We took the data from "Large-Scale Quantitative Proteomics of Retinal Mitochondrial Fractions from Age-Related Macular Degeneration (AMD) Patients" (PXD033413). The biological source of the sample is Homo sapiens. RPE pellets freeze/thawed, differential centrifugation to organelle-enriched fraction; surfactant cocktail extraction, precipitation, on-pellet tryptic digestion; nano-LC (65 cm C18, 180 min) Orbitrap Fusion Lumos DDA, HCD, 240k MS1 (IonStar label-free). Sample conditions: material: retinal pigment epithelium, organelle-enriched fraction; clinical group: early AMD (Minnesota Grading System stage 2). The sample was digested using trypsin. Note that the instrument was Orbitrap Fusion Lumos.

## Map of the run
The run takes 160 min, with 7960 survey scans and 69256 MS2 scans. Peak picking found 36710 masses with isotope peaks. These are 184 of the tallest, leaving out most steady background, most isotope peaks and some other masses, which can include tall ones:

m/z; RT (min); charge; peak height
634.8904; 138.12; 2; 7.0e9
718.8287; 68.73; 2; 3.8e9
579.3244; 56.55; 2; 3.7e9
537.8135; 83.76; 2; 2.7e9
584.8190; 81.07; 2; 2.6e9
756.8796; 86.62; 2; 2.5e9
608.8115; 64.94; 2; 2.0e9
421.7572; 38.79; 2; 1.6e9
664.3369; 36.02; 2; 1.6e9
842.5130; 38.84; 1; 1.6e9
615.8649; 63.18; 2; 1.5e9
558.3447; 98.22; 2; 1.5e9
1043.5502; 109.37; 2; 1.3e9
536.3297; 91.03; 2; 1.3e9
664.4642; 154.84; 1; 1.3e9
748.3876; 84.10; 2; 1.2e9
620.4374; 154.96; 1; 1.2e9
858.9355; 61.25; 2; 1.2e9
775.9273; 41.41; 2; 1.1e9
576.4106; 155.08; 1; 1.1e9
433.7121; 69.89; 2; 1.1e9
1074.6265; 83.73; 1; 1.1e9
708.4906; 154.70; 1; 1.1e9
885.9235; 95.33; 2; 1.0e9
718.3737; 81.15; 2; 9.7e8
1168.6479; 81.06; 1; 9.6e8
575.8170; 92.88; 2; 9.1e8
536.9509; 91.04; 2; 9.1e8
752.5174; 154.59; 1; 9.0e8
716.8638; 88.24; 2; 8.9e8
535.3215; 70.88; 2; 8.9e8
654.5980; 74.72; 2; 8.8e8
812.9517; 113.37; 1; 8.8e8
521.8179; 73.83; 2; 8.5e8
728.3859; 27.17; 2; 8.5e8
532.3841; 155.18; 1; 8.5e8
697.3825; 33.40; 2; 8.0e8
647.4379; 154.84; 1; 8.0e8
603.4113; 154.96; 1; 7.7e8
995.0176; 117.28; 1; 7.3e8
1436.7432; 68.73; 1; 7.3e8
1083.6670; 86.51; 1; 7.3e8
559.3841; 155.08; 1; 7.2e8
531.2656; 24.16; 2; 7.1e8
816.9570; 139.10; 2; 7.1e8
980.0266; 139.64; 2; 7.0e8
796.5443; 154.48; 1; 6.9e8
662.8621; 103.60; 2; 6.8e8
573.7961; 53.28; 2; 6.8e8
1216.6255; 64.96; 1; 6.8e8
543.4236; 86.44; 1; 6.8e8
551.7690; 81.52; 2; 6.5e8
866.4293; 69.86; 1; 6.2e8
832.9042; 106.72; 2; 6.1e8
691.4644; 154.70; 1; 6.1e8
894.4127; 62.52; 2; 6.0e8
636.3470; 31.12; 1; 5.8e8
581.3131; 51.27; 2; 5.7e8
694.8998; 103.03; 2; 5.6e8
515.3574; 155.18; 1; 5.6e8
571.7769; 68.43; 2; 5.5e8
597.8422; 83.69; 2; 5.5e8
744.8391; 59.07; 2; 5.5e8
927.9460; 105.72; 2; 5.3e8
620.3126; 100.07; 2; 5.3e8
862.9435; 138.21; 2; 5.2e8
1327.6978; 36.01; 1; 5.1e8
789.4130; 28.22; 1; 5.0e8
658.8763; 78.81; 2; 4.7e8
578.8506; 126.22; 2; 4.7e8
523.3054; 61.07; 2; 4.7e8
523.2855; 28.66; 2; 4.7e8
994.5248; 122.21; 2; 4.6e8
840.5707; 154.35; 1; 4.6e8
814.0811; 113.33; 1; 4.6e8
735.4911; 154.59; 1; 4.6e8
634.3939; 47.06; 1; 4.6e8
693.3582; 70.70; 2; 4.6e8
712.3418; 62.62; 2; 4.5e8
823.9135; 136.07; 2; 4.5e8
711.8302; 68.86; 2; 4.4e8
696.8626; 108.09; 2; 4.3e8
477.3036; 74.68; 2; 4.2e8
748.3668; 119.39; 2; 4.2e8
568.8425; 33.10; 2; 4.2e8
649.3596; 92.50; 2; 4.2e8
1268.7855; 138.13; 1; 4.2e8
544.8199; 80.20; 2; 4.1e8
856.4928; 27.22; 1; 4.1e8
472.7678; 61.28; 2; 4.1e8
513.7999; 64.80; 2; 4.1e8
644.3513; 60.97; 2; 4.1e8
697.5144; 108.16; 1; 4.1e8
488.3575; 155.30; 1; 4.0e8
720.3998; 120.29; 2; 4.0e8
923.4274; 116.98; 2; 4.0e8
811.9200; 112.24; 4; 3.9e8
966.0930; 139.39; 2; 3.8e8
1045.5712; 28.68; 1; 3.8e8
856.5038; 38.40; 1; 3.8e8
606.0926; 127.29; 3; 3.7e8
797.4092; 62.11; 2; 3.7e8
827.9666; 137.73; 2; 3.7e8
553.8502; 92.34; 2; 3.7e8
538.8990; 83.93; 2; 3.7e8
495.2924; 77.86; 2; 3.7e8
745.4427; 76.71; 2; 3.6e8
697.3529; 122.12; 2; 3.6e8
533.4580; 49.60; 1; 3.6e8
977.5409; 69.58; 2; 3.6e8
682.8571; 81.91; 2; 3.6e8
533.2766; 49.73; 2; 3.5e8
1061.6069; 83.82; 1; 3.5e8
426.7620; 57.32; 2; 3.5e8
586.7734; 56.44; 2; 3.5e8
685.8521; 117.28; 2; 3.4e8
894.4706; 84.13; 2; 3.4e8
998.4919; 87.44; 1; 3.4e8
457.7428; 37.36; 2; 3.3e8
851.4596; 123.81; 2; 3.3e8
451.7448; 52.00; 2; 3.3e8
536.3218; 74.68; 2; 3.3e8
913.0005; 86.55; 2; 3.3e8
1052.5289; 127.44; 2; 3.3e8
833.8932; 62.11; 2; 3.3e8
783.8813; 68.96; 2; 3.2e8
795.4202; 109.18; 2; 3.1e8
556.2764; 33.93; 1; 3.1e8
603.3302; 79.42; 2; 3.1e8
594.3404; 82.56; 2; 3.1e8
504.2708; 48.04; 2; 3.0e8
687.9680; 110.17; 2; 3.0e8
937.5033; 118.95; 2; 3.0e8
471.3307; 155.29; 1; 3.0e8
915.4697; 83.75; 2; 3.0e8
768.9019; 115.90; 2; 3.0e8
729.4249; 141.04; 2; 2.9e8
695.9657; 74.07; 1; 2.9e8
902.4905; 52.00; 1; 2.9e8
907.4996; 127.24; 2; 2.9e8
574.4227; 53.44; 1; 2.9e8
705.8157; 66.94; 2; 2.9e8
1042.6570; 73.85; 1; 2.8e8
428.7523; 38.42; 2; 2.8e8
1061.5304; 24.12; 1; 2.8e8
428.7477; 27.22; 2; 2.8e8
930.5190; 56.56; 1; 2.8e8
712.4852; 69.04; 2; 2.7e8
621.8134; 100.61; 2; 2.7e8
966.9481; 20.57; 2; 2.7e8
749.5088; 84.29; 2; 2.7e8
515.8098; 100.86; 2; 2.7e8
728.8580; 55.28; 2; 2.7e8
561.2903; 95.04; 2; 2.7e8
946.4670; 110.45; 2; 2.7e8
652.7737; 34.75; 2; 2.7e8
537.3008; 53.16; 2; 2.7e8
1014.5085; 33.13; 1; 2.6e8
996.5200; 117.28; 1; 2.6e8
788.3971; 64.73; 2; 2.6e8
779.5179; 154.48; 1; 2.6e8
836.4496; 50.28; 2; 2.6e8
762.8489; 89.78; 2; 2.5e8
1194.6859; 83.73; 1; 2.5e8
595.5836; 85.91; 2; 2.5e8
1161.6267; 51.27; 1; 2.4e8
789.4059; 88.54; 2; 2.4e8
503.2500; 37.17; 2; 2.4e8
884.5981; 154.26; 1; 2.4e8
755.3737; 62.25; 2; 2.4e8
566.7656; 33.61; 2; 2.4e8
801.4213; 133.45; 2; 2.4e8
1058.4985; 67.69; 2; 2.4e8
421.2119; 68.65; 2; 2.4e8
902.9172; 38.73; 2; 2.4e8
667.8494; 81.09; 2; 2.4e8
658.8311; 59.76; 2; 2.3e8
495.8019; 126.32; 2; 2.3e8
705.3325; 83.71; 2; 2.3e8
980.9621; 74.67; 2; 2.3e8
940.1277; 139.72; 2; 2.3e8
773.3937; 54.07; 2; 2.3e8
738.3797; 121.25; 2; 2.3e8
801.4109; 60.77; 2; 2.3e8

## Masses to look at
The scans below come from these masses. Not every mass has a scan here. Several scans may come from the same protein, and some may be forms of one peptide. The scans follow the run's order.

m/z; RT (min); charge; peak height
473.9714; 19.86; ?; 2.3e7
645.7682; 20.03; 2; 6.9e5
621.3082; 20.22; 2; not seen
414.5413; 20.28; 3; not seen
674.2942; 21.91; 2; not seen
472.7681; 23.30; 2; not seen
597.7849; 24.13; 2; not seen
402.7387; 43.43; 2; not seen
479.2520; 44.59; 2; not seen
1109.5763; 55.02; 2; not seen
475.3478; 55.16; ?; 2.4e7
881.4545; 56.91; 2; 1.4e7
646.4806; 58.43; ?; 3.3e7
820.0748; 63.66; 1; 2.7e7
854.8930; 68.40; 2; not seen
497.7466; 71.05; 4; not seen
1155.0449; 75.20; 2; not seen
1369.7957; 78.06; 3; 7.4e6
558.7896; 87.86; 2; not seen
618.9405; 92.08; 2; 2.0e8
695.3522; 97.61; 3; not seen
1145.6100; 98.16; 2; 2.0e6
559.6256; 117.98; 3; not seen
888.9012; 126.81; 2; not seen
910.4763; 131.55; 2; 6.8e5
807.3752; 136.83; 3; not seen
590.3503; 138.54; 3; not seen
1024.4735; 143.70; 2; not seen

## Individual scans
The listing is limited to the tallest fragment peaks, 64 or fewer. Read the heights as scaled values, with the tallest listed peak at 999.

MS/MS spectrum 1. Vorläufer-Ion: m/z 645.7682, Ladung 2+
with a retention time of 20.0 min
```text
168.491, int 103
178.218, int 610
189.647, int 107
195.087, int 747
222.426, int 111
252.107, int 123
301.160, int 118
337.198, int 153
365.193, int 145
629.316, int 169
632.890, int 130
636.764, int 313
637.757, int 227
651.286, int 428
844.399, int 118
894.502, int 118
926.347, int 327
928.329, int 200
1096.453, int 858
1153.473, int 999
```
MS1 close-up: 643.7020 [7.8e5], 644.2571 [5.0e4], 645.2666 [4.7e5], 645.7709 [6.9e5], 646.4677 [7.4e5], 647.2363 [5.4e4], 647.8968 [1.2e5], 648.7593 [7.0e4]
Candidate: HGGIC[Carbamidomethyl]DC[Carbamidomethyl]QTSR
Est. probability: 0.99
Ion assignments: 651.286 (y5) | 926.347 (y7) | 1096.453 (y9) | 1153.473 (y10) | 195.087 (b2) | 252.107 (b3) | 365.193 (b4) | 928.329 (b8) | 337.198 (a4) | 636.764 (parent-H2O++)

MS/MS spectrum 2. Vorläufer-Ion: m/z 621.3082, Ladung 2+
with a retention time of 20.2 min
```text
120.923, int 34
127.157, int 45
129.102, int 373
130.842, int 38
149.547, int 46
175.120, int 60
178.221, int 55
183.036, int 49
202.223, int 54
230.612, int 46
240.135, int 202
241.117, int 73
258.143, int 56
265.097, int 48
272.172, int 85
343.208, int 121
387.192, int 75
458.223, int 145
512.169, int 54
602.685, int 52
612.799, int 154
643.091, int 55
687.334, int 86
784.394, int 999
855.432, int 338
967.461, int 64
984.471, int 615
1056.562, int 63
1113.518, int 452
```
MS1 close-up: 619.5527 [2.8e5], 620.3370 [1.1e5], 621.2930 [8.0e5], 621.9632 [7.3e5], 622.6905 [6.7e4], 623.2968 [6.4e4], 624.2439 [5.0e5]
Candidate: KEEAPQSEAPR
Est. probability: 0.99
Ion assignments: 175.120 (y1) | 272.172 (y2) | 343.208 (y3) | 687.334 (y6) | 784.394 (y7) | 855.432 (y8) | 984.471 (y9) | 1113.518 (y10) | 258.143 (b2) | 387.192 (b3) | 458.223 (b4) | 967.461 (y9-NH3) | 240.135 (b2-H2O) | 241.117 (b2-NH3) | 612.799 (parent-NH3++)

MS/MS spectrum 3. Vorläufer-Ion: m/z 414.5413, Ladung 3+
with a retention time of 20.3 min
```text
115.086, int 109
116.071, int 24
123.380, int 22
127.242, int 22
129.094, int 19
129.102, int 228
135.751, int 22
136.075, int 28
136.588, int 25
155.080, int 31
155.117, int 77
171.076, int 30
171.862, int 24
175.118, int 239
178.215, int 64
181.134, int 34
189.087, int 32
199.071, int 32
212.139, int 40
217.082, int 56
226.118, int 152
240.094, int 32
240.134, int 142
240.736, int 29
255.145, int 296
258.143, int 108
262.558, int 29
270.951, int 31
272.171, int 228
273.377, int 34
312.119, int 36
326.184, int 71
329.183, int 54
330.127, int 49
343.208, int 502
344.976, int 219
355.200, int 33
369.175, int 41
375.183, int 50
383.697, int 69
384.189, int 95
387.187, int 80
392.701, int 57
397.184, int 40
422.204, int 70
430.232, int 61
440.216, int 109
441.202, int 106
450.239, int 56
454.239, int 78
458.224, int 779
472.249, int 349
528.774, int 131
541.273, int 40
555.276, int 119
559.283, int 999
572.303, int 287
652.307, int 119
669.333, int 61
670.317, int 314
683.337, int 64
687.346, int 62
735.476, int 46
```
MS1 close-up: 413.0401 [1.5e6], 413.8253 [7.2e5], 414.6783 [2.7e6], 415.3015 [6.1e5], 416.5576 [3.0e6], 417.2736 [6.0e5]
The same neutral mass as scan 2, at another charge and at about the same time. Shared peaks include scan 2's b2, b3, b4, y1, y2, y3 and y6.
Candidate: KEEAPQSEAPR
Est. probability: 0.99
Ion assignments: 175.118 (y1) | 272.171 (y2) | 136.588 (y2++) | 343.208 (y3) | 472.249 (y4) | 559.283 (y5) | 687.346 (y6) | 392.701 (y7++) | 258.143 (b2) | 387.187 (b3) | 458.224 (b4) | 555.276 (b5) | 683.337 (b6) | 255.145 (y2-NH3) | 326.184 (y3-NH3) | 454.239 (y4-H2O) | 541.273 (y5-H2O) | 669.333 (y6-H2O) | 670.317 (y6-NH3) | 383.697 (y7-H2O++) | 384.189 (y7-NH3++) | 240.134 (b2-H2O) | 369.175 (b3-H2O) | 440.216 (b4-H2O) | 441.202 (b4-NH3) | 430.232 (a4) | 189.087 (int SE-CO) | 199.071 (int SE-H2O) | 217.082 (int SE) | 226.118 (int PQ) | 312.119 (int EEA-H2O) | 330.127 (int EEA)

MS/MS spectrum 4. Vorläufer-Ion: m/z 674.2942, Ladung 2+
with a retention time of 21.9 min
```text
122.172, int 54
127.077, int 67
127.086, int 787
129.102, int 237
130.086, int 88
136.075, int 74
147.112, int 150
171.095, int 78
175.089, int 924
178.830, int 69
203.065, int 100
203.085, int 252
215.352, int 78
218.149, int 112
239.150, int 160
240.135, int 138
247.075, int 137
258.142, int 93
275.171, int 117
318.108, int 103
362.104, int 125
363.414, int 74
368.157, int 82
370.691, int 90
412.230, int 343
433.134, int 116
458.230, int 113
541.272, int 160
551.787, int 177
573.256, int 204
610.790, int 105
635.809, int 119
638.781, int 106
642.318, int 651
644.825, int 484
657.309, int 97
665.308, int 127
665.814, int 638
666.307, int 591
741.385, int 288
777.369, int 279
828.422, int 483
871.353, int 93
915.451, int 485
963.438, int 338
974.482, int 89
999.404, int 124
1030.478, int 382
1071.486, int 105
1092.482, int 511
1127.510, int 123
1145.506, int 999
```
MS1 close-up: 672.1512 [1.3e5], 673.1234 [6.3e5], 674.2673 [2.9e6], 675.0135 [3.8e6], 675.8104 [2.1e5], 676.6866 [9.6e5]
Candidate: AMDDSSVTEHQK
Est. probability: 0.99
Ion assignments: 147.112 (y1) | 275.171 (y2) | 412.230 (y3) | 541.272 (y4) | 642.318 (y5) | 741.385 (y6) | 828.422 (y7) | 915.451 (y8) | 458.230 (y8++) | 1030.478 (y9) | 1145.506 (y10) | 573.256 (y10++) | 638.781 (y11++) | 203.085 (b2) | 318.108 (b3) | 433.134 (b4) | 129.102 (y1-H2O) | 130.086 (y1-NH3) | 258.142 (y2-NH3) | 175.089 (a2) | 203.065 (int DS) | 247.075 (int MD) | 368.157 (int TEH)

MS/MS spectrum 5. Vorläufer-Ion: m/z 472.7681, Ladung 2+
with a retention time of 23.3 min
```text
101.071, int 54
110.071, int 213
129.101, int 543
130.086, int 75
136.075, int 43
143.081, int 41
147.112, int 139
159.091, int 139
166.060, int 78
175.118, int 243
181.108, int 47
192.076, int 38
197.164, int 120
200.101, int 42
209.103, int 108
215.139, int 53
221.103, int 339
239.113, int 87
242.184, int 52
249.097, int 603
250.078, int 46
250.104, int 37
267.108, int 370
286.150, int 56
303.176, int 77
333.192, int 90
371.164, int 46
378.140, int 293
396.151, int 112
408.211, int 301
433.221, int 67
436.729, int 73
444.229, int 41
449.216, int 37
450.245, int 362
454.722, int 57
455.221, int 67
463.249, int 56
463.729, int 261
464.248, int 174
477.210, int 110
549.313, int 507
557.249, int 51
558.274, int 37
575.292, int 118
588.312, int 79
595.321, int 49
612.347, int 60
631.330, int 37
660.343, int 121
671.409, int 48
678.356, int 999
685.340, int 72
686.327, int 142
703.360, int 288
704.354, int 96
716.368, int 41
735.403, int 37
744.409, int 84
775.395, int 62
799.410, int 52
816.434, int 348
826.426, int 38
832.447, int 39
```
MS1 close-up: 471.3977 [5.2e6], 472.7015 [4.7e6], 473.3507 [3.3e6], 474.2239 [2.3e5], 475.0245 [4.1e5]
Candidate: KIQNQWK
Est. probability: 0.99
Ion assignments: 147.112 (y1) | 333.192 (y2) | 575.292 (y4) | 703.360 (y5) | 816.434 (y6) | 242.184 (b2) | 612.347 (b5) | 129.101 (y1-H2O) | 130.086 (y1-NH3) | 444.229 (y3-NH3) | 558.274 (y4-NH3) | 686.327 (y5-NH3) | 799.410 (y6-NH3) | 595.321 (b5-NH3) | 464.248 (parent-NH3++) | 101.071 (Imm-Q) | 159.091 (Imm-W)
Further peaks fit a co-eluting peptide: EHEVFQR (2+), giving 175.118 (y1) | 267.108 (b2) | 303.176 (y2) | 396.151 (b3) | 450.245 (y3) | 549.313 (y4) | 678.356 (y5)

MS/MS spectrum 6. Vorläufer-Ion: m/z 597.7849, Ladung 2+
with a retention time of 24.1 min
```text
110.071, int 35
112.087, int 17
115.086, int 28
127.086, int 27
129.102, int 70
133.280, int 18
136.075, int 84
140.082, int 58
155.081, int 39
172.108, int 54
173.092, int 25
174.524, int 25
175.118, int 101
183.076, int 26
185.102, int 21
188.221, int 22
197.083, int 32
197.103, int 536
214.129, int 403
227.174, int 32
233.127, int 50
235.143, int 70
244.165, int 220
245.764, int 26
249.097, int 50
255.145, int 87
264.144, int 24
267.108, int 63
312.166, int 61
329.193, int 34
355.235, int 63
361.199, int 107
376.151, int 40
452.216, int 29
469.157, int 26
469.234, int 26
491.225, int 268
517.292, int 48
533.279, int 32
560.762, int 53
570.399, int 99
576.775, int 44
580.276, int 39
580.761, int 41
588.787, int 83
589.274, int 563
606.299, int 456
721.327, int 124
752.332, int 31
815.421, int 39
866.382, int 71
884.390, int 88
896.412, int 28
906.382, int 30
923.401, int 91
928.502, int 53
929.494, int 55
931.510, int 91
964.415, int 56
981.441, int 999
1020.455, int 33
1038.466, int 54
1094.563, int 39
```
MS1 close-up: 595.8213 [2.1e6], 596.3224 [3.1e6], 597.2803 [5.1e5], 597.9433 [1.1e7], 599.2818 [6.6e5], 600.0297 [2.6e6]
Candidate: GRPYDYNGPR
Est. probability: 0.99
Ion assignments: 175.118 (y1) | 329.193 (y3) | 606.299 (y5) | 721.327 (y6) | 884.390 (y7) | 981.441 (y8) | 491.225 (y8++) | 214.129 (b2) | 589.274 (b5) | 752.332 (b6) | 866.382 (b7) | 923.401 (b8) | 1020.455 (b9) | 255.145 (y2-NH3) | 312.166 (y3-NH3) | 964.415 (y8-NH3) | 560.762 (y9-NH3++) | 197.103 (b2-NH3) | 906.382 (b8-NH3) | 588.787 (parent-H2O++) | 127.086 (int GP-CO) | 155.081 (int GP) | 376.151 (int PYD) | 112.087 (Imm-R-NH3) | 136.075 (Imm-Y)

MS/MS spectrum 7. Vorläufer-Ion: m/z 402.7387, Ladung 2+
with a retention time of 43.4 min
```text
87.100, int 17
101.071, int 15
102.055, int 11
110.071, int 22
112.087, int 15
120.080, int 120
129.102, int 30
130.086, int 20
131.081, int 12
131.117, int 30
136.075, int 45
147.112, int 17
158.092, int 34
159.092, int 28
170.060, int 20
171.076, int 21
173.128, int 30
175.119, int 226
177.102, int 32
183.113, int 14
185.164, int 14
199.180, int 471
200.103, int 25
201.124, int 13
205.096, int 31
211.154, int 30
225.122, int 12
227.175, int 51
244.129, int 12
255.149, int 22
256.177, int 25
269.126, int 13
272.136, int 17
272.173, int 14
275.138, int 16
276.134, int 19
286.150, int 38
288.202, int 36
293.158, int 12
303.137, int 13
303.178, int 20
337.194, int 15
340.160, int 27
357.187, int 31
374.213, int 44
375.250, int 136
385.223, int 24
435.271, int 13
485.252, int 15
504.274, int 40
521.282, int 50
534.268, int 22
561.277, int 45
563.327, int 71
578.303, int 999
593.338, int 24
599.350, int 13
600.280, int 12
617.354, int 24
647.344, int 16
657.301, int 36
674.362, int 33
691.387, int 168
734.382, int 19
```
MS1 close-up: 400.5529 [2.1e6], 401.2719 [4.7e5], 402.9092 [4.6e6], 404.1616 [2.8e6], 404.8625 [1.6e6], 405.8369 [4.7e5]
Candidate: LIGFAQR
Est. probability: 0.99
Ion assignments: 175.119 (y1) | 303.178 (y2) | 374.213 (y3) | 521.282 (y4) | 578.303 (y5) | 691.387 (y6) | 227.175 (b2) | 158.092 (y1-NH3) | 286.150 (y2-NH3) | 357.187 (y3-NH3) | 561.277 (y5-NH3) | 674.362 (y6-NH3) | 199.180 (a2) | 177.102 (int GF-CO) | 200.103 (int AQ) | 205.096 (int GF) | 276.134 (int GFA) | 101.071 (Imm-Q) | 112.087 (Imm-R-NH3) | 120.080 (Imm-F)

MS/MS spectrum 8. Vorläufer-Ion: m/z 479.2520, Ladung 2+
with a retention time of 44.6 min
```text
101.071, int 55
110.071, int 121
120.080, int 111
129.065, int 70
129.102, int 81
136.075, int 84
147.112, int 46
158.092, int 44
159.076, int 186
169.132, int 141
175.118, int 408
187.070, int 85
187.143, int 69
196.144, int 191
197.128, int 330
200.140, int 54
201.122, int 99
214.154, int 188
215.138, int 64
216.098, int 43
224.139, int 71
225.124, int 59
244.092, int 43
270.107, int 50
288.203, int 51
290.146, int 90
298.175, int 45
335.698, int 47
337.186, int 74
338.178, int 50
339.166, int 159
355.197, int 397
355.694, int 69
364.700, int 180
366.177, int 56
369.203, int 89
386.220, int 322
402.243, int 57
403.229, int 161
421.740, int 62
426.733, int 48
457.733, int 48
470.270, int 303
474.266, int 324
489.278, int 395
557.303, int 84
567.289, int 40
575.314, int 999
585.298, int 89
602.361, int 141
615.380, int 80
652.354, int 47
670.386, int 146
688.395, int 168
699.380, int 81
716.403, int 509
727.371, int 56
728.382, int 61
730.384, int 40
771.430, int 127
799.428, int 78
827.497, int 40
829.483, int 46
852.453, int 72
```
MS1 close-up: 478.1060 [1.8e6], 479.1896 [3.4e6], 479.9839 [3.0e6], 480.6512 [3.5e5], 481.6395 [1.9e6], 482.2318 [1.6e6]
Candidate: DAT[Dehydrated]LTALDR
Est. probability: 0.85
Ion assignments: 175.118 (y1) | 290.146 (y2) | 403.229 (y3) | 474.266 (y4) | 575.314 (y5) | 688.395 (y6) | 771.430 (y7) | 386.220 (y7++) | 421.740 (y8++) | 187.070 (b2) | 270.107 (b3) | 158.092 (y1-NH3) | 557.303 (y5-H2O) | 670.386 (y6-H2O) | 335.698 (y6-H2O++) | 159.076 (a2) | 298.175 (int T[Dehydrated]LT)

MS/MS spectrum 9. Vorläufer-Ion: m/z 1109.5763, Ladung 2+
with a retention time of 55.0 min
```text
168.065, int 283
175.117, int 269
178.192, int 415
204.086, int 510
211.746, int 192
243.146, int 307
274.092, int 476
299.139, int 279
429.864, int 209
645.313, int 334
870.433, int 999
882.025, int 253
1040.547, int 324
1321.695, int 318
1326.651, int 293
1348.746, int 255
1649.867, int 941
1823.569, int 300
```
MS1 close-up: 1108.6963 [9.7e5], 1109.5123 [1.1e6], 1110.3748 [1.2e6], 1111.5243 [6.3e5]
Candidate: YYNKPLLGQTGLPQGPSEQK
Est. probability: 0.90
Ion assignments: 645.313 (y6) | 870.433 (y8) | 1040.547 (y10) | 1326.651 (y13) | 1649.867 (y16) | 1348.746 (b12) | 299.139 (a2) | 243.146 (int NK)

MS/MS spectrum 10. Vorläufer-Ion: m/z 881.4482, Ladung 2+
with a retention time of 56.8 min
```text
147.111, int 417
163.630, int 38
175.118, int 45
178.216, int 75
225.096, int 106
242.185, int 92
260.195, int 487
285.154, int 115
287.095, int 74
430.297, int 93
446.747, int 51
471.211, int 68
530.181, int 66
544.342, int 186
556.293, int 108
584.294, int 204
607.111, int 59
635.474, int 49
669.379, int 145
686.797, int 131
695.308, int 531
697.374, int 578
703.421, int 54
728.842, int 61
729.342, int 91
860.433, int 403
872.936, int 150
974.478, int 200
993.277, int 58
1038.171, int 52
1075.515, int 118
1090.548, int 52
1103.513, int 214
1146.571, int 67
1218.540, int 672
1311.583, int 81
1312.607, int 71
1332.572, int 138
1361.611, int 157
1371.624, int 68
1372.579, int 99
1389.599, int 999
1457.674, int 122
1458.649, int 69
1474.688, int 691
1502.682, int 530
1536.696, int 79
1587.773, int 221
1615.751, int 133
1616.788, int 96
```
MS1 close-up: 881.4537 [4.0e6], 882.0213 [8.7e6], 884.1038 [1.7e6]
Candidate: RGPC[Carbamidomethyl]IIYNEDNGIIK
Est. probability: 0.99
Ion assignments: 147.111 (y1) | 260.195 (y2) | 430.297 (y4) | 544.342 (y5) | 471.211 (b4) | 584.294 (b5) | 697.374 (b6) | 860.433 (b7) | 974.478 (b8) | 1103.513 (b9) | 1218.540 (b10) | 1332.572 (b11) | 1389.599 (b12) | 695.308 (b12++) | 1502.682 (b13) | 1615.751 (b14) | 242.185 (y2-H2O) | 1587.773 (y14-H2O) | 1371.624 (b12-H2O) | 1372.579 (b12-NH3) | 686.797 (b12-NH3++) | 556.293 (a5) | 669.379 (a6) | 1361.611 (a12) | 1474.688 (a13) | 872.936 (parent-NH3++) | 285.154 (int NGI) | 287.095 (int DNG)

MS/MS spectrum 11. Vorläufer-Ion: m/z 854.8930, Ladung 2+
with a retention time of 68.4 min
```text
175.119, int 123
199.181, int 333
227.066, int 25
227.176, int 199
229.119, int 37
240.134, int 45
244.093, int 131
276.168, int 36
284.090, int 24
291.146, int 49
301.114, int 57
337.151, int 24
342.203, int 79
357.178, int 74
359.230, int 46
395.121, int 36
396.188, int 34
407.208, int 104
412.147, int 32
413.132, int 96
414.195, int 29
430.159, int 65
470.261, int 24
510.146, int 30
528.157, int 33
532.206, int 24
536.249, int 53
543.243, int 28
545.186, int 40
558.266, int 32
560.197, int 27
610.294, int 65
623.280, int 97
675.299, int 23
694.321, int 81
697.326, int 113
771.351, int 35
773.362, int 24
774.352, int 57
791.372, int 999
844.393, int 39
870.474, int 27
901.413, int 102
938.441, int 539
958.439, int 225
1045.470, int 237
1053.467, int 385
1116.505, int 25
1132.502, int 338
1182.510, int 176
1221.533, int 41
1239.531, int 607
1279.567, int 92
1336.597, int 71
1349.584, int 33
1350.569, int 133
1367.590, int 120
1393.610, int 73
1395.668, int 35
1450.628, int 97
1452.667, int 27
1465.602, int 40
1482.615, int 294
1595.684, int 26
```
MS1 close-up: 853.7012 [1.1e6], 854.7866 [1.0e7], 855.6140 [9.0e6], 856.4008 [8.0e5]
Candidate: ILDQGEDFPASEMTR
Est. probability: 0.99
Ion assignments: 175.119 (y1) | 276.168 (y2) | 407.208 (y3) | 536.249 (y4) | 623.280 (y5) | 694.321 (y6) | 791.372 (y7) | 396.188 (y7++) | 938.441 (y8) | 1053.467 (y9) | 1182.510 (y10) | 1239.531 (y11) | 1367.590 (y12) | 1482.615 (y13) | 227.176 (b2) | 342.203 (b3) | 470.261 (b4) | 771.351 (b7) | 773.362 (y7-H2O) | 774.352 (y7-NH3) | 1349.584 (y12-H2O) | 1350.569 (y12-NH3) | 675.299 (y12-H2O++) | 1465.602 (y13-NH3) | 199.181 (a2) | 229.119 (int LD) | 244.093 (int DQ) | 301.114 (int DQG) | 357.178 (int LDQ) | 414.195 (int LDQG) | 430.159 (int DQGE)
Further peaks fit a co-eluting peptide: GSLGGGFSSGGFSGGSFSR (2+), giving 610.294 (y6) | 697.326 (y7) | 844.393 (y8) | 901.413 (y9) | 958.439 (y10) | 1045.470 (y11) | 1132.502 (y12) | 1279.567 (y13) | 1336.597 (y14) | 1393.610 (y15) | 1450.628 (y16)

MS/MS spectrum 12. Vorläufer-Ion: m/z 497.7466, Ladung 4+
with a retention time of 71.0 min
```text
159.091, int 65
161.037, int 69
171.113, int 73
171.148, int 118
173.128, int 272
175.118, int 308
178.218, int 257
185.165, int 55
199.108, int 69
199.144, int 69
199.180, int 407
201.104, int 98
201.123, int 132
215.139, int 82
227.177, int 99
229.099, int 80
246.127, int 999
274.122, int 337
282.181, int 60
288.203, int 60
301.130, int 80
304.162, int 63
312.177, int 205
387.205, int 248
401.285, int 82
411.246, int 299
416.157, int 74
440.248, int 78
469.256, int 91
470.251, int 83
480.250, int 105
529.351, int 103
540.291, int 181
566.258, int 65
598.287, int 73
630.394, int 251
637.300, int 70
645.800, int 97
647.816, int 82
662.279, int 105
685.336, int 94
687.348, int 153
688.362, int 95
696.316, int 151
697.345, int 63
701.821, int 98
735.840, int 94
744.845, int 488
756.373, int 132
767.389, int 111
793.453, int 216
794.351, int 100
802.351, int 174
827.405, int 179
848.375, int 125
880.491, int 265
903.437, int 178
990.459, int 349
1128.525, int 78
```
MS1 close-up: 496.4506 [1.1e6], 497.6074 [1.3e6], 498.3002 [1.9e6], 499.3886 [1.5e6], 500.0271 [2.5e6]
Candidate: C[Carbamidomethyl]LLIPTYHSTDFEVHR
Est. probability: 0.99
Ion assignments: 175.118 (y1) | 312.177 (y2) | 411.246 (y3) | 540.291 (y4) | 687.348 (y5) | 903.437 (y7) | 990.459 (y8) | 645.800 (y10++) | 696.316 (y11++) | 744.845 (y12++) | 274.122 (b2) | 387.205 (b3) | 735.840 (y12-H2O++) | 246.127 (a2) | 171.113 (int PT-CO) | 199.108 (int PT) | 199.180 (int LL-CO) | 227.177 (int LL) | 301.130 (int YH)

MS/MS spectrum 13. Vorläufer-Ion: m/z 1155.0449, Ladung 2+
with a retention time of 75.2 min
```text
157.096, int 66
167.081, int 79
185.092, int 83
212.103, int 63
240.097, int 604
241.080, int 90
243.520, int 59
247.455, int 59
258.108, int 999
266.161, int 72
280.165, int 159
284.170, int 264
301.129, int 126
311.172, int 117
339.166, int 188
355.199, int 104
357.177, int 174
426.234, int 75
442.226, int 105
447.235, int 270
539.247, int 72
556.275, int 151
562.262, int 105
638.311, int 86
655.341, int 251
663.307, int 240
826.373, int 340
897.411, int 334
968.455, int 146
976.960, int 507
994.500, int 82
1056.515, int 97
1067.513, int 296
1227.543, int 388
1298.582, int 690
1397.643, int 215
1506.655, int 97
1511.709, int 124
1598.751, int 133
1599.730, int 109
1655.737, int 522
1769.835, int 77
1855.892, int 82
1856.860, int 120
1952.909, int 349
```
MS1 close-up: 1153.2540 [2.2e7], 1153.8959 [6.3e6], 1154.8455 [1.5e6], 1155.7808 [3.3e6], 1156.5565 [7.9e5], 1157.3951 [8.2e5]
Candidate: EQVPSLGSNVAC[Carbamidomethyl]GLAYTDYHK
Est. probability: 0.99
Ion assignments: 284.170 (y2) | 447.235 (y3) | 562.262 (y4) | 663.307 (y5) | 826.373 (y6) | 897.411 (y7) | 1067.513 (y9) | 1227.543 (y10) | 1298.582 (y11) | 1397.643 (y12) | 1511.709 (y13) | 1655.737 (y15) | 1952.909 (y18) | 976.960 (y18++) | 258.108 (b2) | 357.177 (b3) | 266.161 (y2-H2O) | 968.455 (y18-NH3++) | 240.097 (b2-H2O) | 241.080 (b2-NH3) | 339.166 (b3-H2O) | 157.096 (int PS-CO) | 167.081 (int PS-H2O) | 185.092 (int PS) | 301.129 (int YH) | 355.199 (int PSLG) | 442.226 (int PSLGS) | 556.275 (int PSLGSN)

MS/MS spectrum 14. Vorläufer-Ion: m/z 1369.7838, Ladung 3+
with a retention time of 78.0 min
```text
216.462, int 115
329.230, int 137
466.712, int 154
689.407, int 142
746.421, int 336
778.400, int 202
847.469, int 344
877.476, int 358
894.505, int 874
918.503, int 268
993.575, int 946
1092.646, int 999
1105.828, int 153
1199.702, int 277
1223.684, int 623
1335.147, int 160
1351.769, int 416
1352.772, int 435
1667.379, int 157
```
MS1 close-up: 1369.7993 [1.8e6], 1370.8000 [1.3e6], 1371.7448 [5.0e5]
Candidate: none found

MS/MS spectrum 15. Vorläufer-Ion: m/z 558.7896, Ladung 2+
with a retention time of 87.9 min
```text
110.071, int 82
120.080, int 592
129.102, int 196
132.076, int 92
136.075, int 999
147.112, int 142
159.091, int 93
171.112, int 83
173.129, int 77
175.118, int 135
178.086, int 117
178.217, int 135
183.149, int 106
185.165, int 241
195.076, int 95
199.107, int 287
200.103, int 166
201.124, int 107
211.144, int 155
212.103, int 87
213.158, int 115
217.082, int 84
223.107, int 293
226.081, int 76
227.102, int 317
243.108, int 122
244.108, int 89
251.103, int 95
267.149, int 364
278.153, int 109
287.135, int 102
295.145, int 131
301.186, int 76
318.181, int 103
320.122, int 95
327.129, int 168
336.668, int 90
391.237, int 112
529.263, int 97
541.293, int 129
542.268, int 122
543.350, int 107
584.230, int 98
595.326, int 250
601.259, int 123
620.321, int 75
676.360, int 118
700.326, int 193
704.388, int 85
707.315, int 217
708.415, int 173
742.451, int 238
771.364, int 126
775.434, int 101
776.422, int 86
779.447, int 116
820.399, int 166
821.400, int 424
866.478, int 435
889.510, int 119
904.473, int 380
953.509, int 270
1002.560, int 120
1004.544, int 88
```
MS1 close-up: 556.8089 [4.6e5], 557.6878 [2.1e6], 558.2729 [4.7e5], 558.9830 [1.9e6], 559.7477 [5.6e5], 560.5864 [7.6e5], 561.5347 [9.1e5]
Candidate: YSSAIGFLMK
Est. probability: 0.99
Ion assignments: 147.112 (y1) | 278.153 (y2) | 391.237 (y3) | 595.326 (y5) | 708.415 (y6) | 779.447 (y7) | 866.478 (y8) | 953.509 (y9) | 251.103 (b2) | 129.102 (y1-H2O) | 320.122 (b3-H2O) | 223.107 (a2) | 318.181 (int IGF) | 120.080 (Imm-F) | 136.075 (Imm-Y)

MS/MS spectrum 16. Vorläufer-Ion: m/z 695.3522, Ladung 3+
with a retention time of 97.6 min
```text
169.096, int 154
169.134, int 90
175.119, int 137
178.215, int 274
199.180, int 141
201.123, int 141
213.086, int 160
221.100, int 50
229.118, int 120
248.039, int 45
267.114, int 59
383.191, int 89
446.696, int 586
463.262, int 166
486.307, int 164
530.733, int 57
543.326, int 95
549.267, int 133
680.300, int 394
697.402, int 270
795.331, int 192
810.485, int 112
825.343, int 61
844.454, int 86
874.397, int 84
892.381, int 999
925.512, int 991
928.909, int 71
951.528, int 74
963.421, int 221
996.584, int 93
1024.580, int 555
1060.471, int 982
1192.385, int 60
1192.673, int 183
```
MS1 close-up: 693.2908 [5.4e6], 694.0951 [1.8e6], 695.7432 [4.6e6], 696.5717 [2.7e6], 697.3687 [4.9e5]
Candidate: EDRESLQMAVGPFLHILE
Est. probability: 0.60
Ion assignments: 925.512 (y8) | 463.262 (y8++) | 1024.580 (y9) | 1060.471 (b9)

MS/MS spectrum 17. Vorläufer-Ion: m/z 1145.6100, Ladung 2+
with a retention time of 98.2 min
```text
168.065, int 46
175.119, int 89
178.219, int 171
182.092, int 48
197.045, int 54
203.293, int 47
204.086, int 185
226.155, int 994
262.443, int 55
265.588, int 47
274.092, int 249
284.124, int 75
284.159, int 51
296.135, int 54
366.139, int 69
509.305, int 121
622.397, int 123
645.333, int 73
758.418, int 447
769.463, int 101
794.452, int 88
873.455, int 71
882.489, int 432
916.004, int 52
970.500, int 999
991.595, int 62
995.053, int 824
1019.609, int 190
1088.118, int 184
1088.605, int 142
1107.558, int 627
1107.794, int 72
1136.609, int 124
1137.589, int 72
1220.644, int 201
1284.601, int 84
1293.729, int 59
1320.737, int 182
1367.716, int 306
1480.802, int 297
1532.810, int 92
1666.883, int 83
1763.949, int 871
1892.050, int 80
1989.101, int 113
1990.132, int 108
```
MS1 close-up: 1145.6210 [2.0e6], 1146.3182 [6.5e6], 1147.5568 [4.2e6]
Candidate: DSVPKPSVLFLHPDLGVGGAER
Est. probability: 0.99
Ion assignments: 175.119 (y1) | 645.333 (y7) | 758.418 (y8) | 873.455 (y9) | 970.500 (y10) | 1107.558 (y11) | 1220.644 (y12) | 1367.716 (y13) | 1480.802 (y14) | 1666.883 (y16) | 1763.949 (y17) | 882.489 (y17++) | 1892.050 (y18) | 1989.101 (y19) | 995.053 (y19++) | 1320.737 (b12) | 1532.810 (b14) | 284.124 (b3-H2O) | 1136.609 (parent-H2O++) | 226.155 (int PK) | 622.397 (int PKPSVL)

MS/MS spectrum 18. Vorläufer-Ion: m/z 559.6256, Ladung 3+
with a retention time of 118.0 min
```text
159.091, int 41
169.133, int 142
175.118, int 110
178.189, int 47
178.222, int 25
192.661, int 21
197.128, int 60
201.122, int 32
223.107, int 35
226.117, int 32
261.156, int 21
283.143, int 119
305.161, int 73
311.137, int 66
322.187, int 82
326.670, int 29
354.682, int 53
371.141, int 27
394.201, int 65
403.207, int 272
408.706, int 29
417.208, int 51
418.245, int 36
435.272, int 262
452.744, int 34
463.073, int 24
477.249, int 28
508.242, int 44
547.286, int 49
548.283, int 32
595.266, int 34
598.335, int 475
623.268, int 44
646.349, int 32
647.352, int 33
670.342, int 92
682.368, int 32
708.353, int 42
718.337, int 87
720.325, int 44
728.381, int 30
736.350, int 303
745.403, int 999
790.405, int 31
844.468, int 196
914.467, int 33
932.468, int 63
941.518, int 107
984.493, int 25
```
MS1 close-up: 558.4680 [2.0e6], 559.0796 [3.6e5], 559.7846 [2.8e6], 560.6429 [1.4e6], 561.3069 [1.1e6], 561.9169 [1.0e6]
Candidate: LDKESYPVFYLFR
Est. probability: 0.99
Ion assignments: 175.118 (y1) | 322.187 (y2) | 435.272 (y3) | 598.335 (y4) | 745.403 (y5) | 844.468 (y6) | 941.518 (y7) | 736.350 (b6) | 417.208 (b7++) | 932.468 (b8) | 305.161 (y2-NH3) | 418.245 (y3-NH3) | 728.381 (y5-NH3) | 718.337 (b6-H2O) | 914.467 (b8-H2O) | 201.122 (a2) | 708.353 (a6) | 169.133 (int PV-CO) | 197.128 (int PV) | 283.143 (int FY-CO) | 311.137 (int FY) | 508.242 (int KESY)

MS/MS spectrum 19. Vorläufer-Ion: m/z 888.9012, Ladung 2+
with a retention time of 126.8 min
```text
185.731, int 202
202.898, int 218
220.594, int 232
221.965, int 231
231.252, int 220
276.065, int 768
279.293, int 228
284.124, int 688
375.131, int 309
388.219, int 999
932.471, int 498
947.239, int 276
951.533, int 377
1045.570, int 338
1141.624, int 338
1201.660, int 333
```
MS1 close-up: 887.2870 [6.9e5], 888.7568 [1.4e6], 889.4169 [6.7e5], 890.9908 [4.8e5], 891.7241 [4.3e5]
Candidate: DC[Carbamidomethyl]VMMFTYVELPSGK
Est. probability: 0.60
Ion assignments: 388.219 (y4) | 276.065 (b2) | 375.131 (b3)

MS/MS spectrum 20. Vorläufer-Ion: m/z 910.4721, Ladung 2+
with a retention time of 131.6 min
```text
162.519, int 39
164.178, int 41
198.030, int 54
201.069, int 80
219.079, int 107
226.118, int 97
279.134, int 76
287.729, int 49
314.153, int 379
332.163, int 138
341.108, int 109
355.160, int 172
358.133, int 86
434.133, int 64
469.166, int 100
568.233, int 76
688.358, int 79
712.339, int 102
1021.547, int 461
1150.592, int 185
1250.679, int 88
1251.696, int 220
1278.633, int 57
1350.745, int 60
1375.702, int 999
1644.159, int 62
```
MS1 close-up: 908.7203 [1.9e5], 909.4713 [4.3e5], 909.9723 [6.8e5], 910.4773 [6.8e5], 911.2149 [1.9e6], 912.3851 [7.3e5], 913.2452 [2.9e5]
Candidate: MSIIPQEPVLFTGTMR
Est. probability: 0.90
Ion assignments: 712.339 (y6) | 1021.547 (y9) | 1150.592 (y10) | 1278.633 (y11) | 1375.702 (y12) | 688.358 (y12++) | 219.079 (b2) | 332.163 (b3) | 201.069 (b2-H2O) | 314.153 (b3-H2O) | 226.118 (int PQ) | 355.160 (int PQE)

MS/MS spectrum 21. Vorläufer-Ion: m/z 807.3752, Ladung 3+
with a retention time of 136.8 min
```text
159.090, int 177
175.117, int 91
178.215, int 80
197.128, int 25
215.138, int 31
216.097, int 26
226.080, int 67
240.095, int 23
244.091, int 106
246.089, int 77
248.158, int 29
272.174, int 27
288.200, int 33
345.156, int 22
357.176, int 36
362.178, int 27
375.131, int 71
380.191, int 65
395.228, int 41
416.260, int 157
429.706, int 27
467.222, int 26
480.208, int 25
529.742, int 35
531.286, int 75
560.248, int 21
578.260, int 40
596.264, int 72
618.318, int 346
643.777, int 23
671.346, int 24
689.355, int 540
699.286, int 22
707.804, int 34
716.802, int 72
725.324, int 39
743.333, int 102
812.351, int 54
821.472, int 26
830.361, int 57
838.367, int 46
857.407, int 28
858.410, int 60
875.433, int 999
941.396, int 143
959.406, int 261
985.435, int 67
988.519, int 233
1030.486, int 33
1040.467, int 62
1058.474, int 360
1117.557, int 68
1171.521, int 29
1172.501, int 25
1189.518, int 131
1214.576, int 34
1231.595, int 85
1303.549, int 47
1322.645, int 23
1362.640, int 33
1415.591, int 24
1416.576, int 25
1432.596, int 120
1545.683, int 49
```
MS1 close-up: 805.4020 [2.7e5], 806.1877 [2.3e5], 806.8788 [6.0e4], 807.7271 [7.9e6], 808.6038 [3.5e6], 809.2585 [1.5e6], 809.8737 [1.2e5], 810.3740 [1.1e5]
Candidate: ELHSEFSEVMNEIWASDQIR
Est. probability: 0.99
Ion assignments: 175.117 (y1) | 288.200 (y2) | 416.260 (y3) | 531.286 (y4) | 618.318 (y5) | 689.355 (y6) | 875.433 (y7) | 988.519 (y8) | 1117.557 (y9) | 1231.595 (y10) | 1362.640 (y11) | 380.191 (b3) | 467.222 (b4) | 596.264 (b5) | 743.333 (b6) | 830.361 (b7) | 959.406 (b8) | 480.208 (b8++) | 1058.474 (b9) | 529.742 (b9++) | 1189.518 (b10) | 1303.549 (b11) | 1432.596 (b12) | 716.802 (b12++) | 1545.683 (b13) | 671.346 (y6-H2O) | 858.410 (y7-NH3) | 429.706 (y7-NH3++) | 1214.576 (y10-NH3) | 362.178 (b3-H2O) | 578.260 (b5-H2O) | 725.324 (b6-H2O) | 812.351 (b7-H2O) | 941.396 (b8-H2O) | 1040.467 (b9-H2O) | 707.804 (b12-H2O++) | 215.138 (a2) | 1030.486 (a9) | 216.097 (int NE-CO) | 226.080 (int NE-H2O) | 244.091 (int NE) | 246.089 (int MN) | 345.156 (int VMN) | 357.176 (int NEI) | 375.131 (int MNE) | 159.090 (Imm-W)
Further peaks fit a co-eluting peptide: LHDVNSDGFLDEQELEALFTK (3+), giving 248.158 (y2) | 395.228 (y3) | 821.472 (y7) | 838.367 (b8) | 985.435 (b9) | 1322.645 (y11)

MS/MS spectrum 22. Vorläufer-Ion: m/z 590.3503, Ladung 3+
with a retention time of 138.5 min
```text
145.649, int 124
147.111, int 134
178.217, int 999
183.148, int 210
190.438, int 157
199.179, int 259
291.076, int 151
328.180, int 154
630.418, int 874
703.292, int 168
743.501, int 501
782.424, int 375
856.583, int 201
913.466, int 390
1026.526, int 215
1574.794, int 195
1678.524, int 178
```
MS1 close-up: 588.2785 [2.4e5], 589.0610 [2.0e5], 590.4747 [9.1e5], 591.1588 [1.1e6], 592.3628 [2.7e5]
Candidate: SC[Carbamidomethyl]KPIPVMLLGVTLLK
Est. probability: 0.90
Ion assignments: 147.111 (y1) | 630.418 (y6) | 743.501 (y7) | 856.583 (y8) | 782.424 (b7) | 913.466 (b8)

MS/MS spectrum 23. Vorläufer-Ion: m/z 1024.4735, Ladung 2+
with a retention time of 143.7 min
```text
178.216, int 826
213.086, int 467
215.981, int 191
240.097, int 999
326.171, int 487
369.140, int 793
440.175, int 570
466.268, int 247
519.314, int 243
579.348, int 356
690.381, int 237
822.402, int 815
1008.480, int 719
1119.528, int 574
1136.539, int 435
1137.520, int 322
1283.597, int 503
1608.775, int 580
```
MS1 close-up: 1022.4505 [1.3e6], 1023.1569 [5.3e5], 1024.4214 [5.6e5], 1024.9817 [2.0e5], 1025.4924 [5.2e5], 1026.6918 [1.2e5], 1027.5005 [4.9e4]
Candidate: [Gln->pyro-Glu]-QQEAPDLFQWLC[Carbamidomethyl]SDSLK
Est. probability: 0.90
Ion assignments: 822.402 (y7) | 1008.480 (y8) | 1136.539 (y9) | 1283.597 (y10) | 1608.775 (y13) | 240.097 (b2) | 369.140 (b3) | 440.175 (b4) | 213.086 (int PD) | 326.171 (int PDL)

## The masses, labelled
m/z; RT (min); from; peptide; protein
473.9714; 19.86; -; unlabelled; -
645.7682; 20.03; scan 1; HGGIC[Carbamidomethyl]DC[Carbamidomethyl]QTSR; PMPCA
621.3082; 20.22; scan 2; KEEAPQSEAPR; ITPRID2
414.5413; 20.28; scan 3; KEEAPQSEAPR; ITPRID2
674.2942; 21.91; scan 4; AMDDSSVTEHQK; CRAT
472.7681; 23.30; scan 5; KIQNQWK; HMGCS2
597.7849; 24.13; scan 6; GRPYDYNGPR; PDIA4
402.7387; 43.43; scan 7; LIGFAQR; CLCN4
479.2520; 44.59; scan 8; DAT[Dehydrated]LTALDR; HADHA
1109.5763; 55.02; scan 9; YYNKPLLGQTGLPQGPSEQK; CELSR2
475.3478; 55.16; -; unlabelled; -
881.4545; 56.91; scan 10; RGPC[Carbamidomethyl]IIYNEDNGIIK; RPL4
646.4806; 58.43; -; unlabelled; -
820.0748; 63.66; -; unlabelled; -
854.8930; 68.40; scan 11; ILDQGEDFPASEMTR; ERP29
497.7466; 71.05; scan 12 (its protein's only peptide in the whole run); C[Carbamidomethyl]LLIPTYHSTDFEVHR; ALG8 (rests on one peptide)
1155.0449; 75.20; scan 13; EQVPSLGSNVAC[Carbamidomethyl]GLAYTDYHK; ILVBL
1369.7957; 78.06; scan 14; unlabelled; -
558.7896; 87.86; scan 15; YSSAIGFLMK; CEMIP2
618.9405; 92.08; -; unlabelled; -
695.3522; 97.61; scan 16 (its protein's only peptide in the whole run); EDRESLQMAVGPFLHILE (uncertain); ACP6, if the peptide is right (rests on one peptide)
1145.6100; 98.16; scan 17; DSVPKPSVLFLHPDLGVGGAER; ALG2
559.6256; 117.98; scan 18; LDKESYPVFYLFR; ERP29
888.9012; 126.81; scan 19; DC[Carbamidomethyl]VMMFTYVELPSGK (uncertain); ITGB5, if the peptide is right
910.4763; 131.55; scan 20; MSIIPQEPVLFTGTMR; ABCC4
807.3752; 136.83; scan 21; ELHSEFSEVMNEIWASDQIR; HADHA
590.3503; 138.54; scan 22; SC[Carbamidomethyl]KPIPVMLLGVTLLK; SLC35B1
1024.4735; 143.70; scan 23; [Gln->pyro-Glu]-QQEAPDLFQWLC[Carbamidomethyl]SDSLK; CRELD1

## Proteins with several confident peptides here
- Scans 8 and 21: 2 peptides of Trifunctional enzyme subunit alpha, mitochondrial (HADHA, P40939). These scans cover residues 67-86 and 391-399 of its 763 residues.
- Scans 11 and 18: 2 peptides of Endoplasmic reticulum resident protein 29 (ERP29, P30040). These scans cover residues 110-122 and 209-223 of its 261 residues.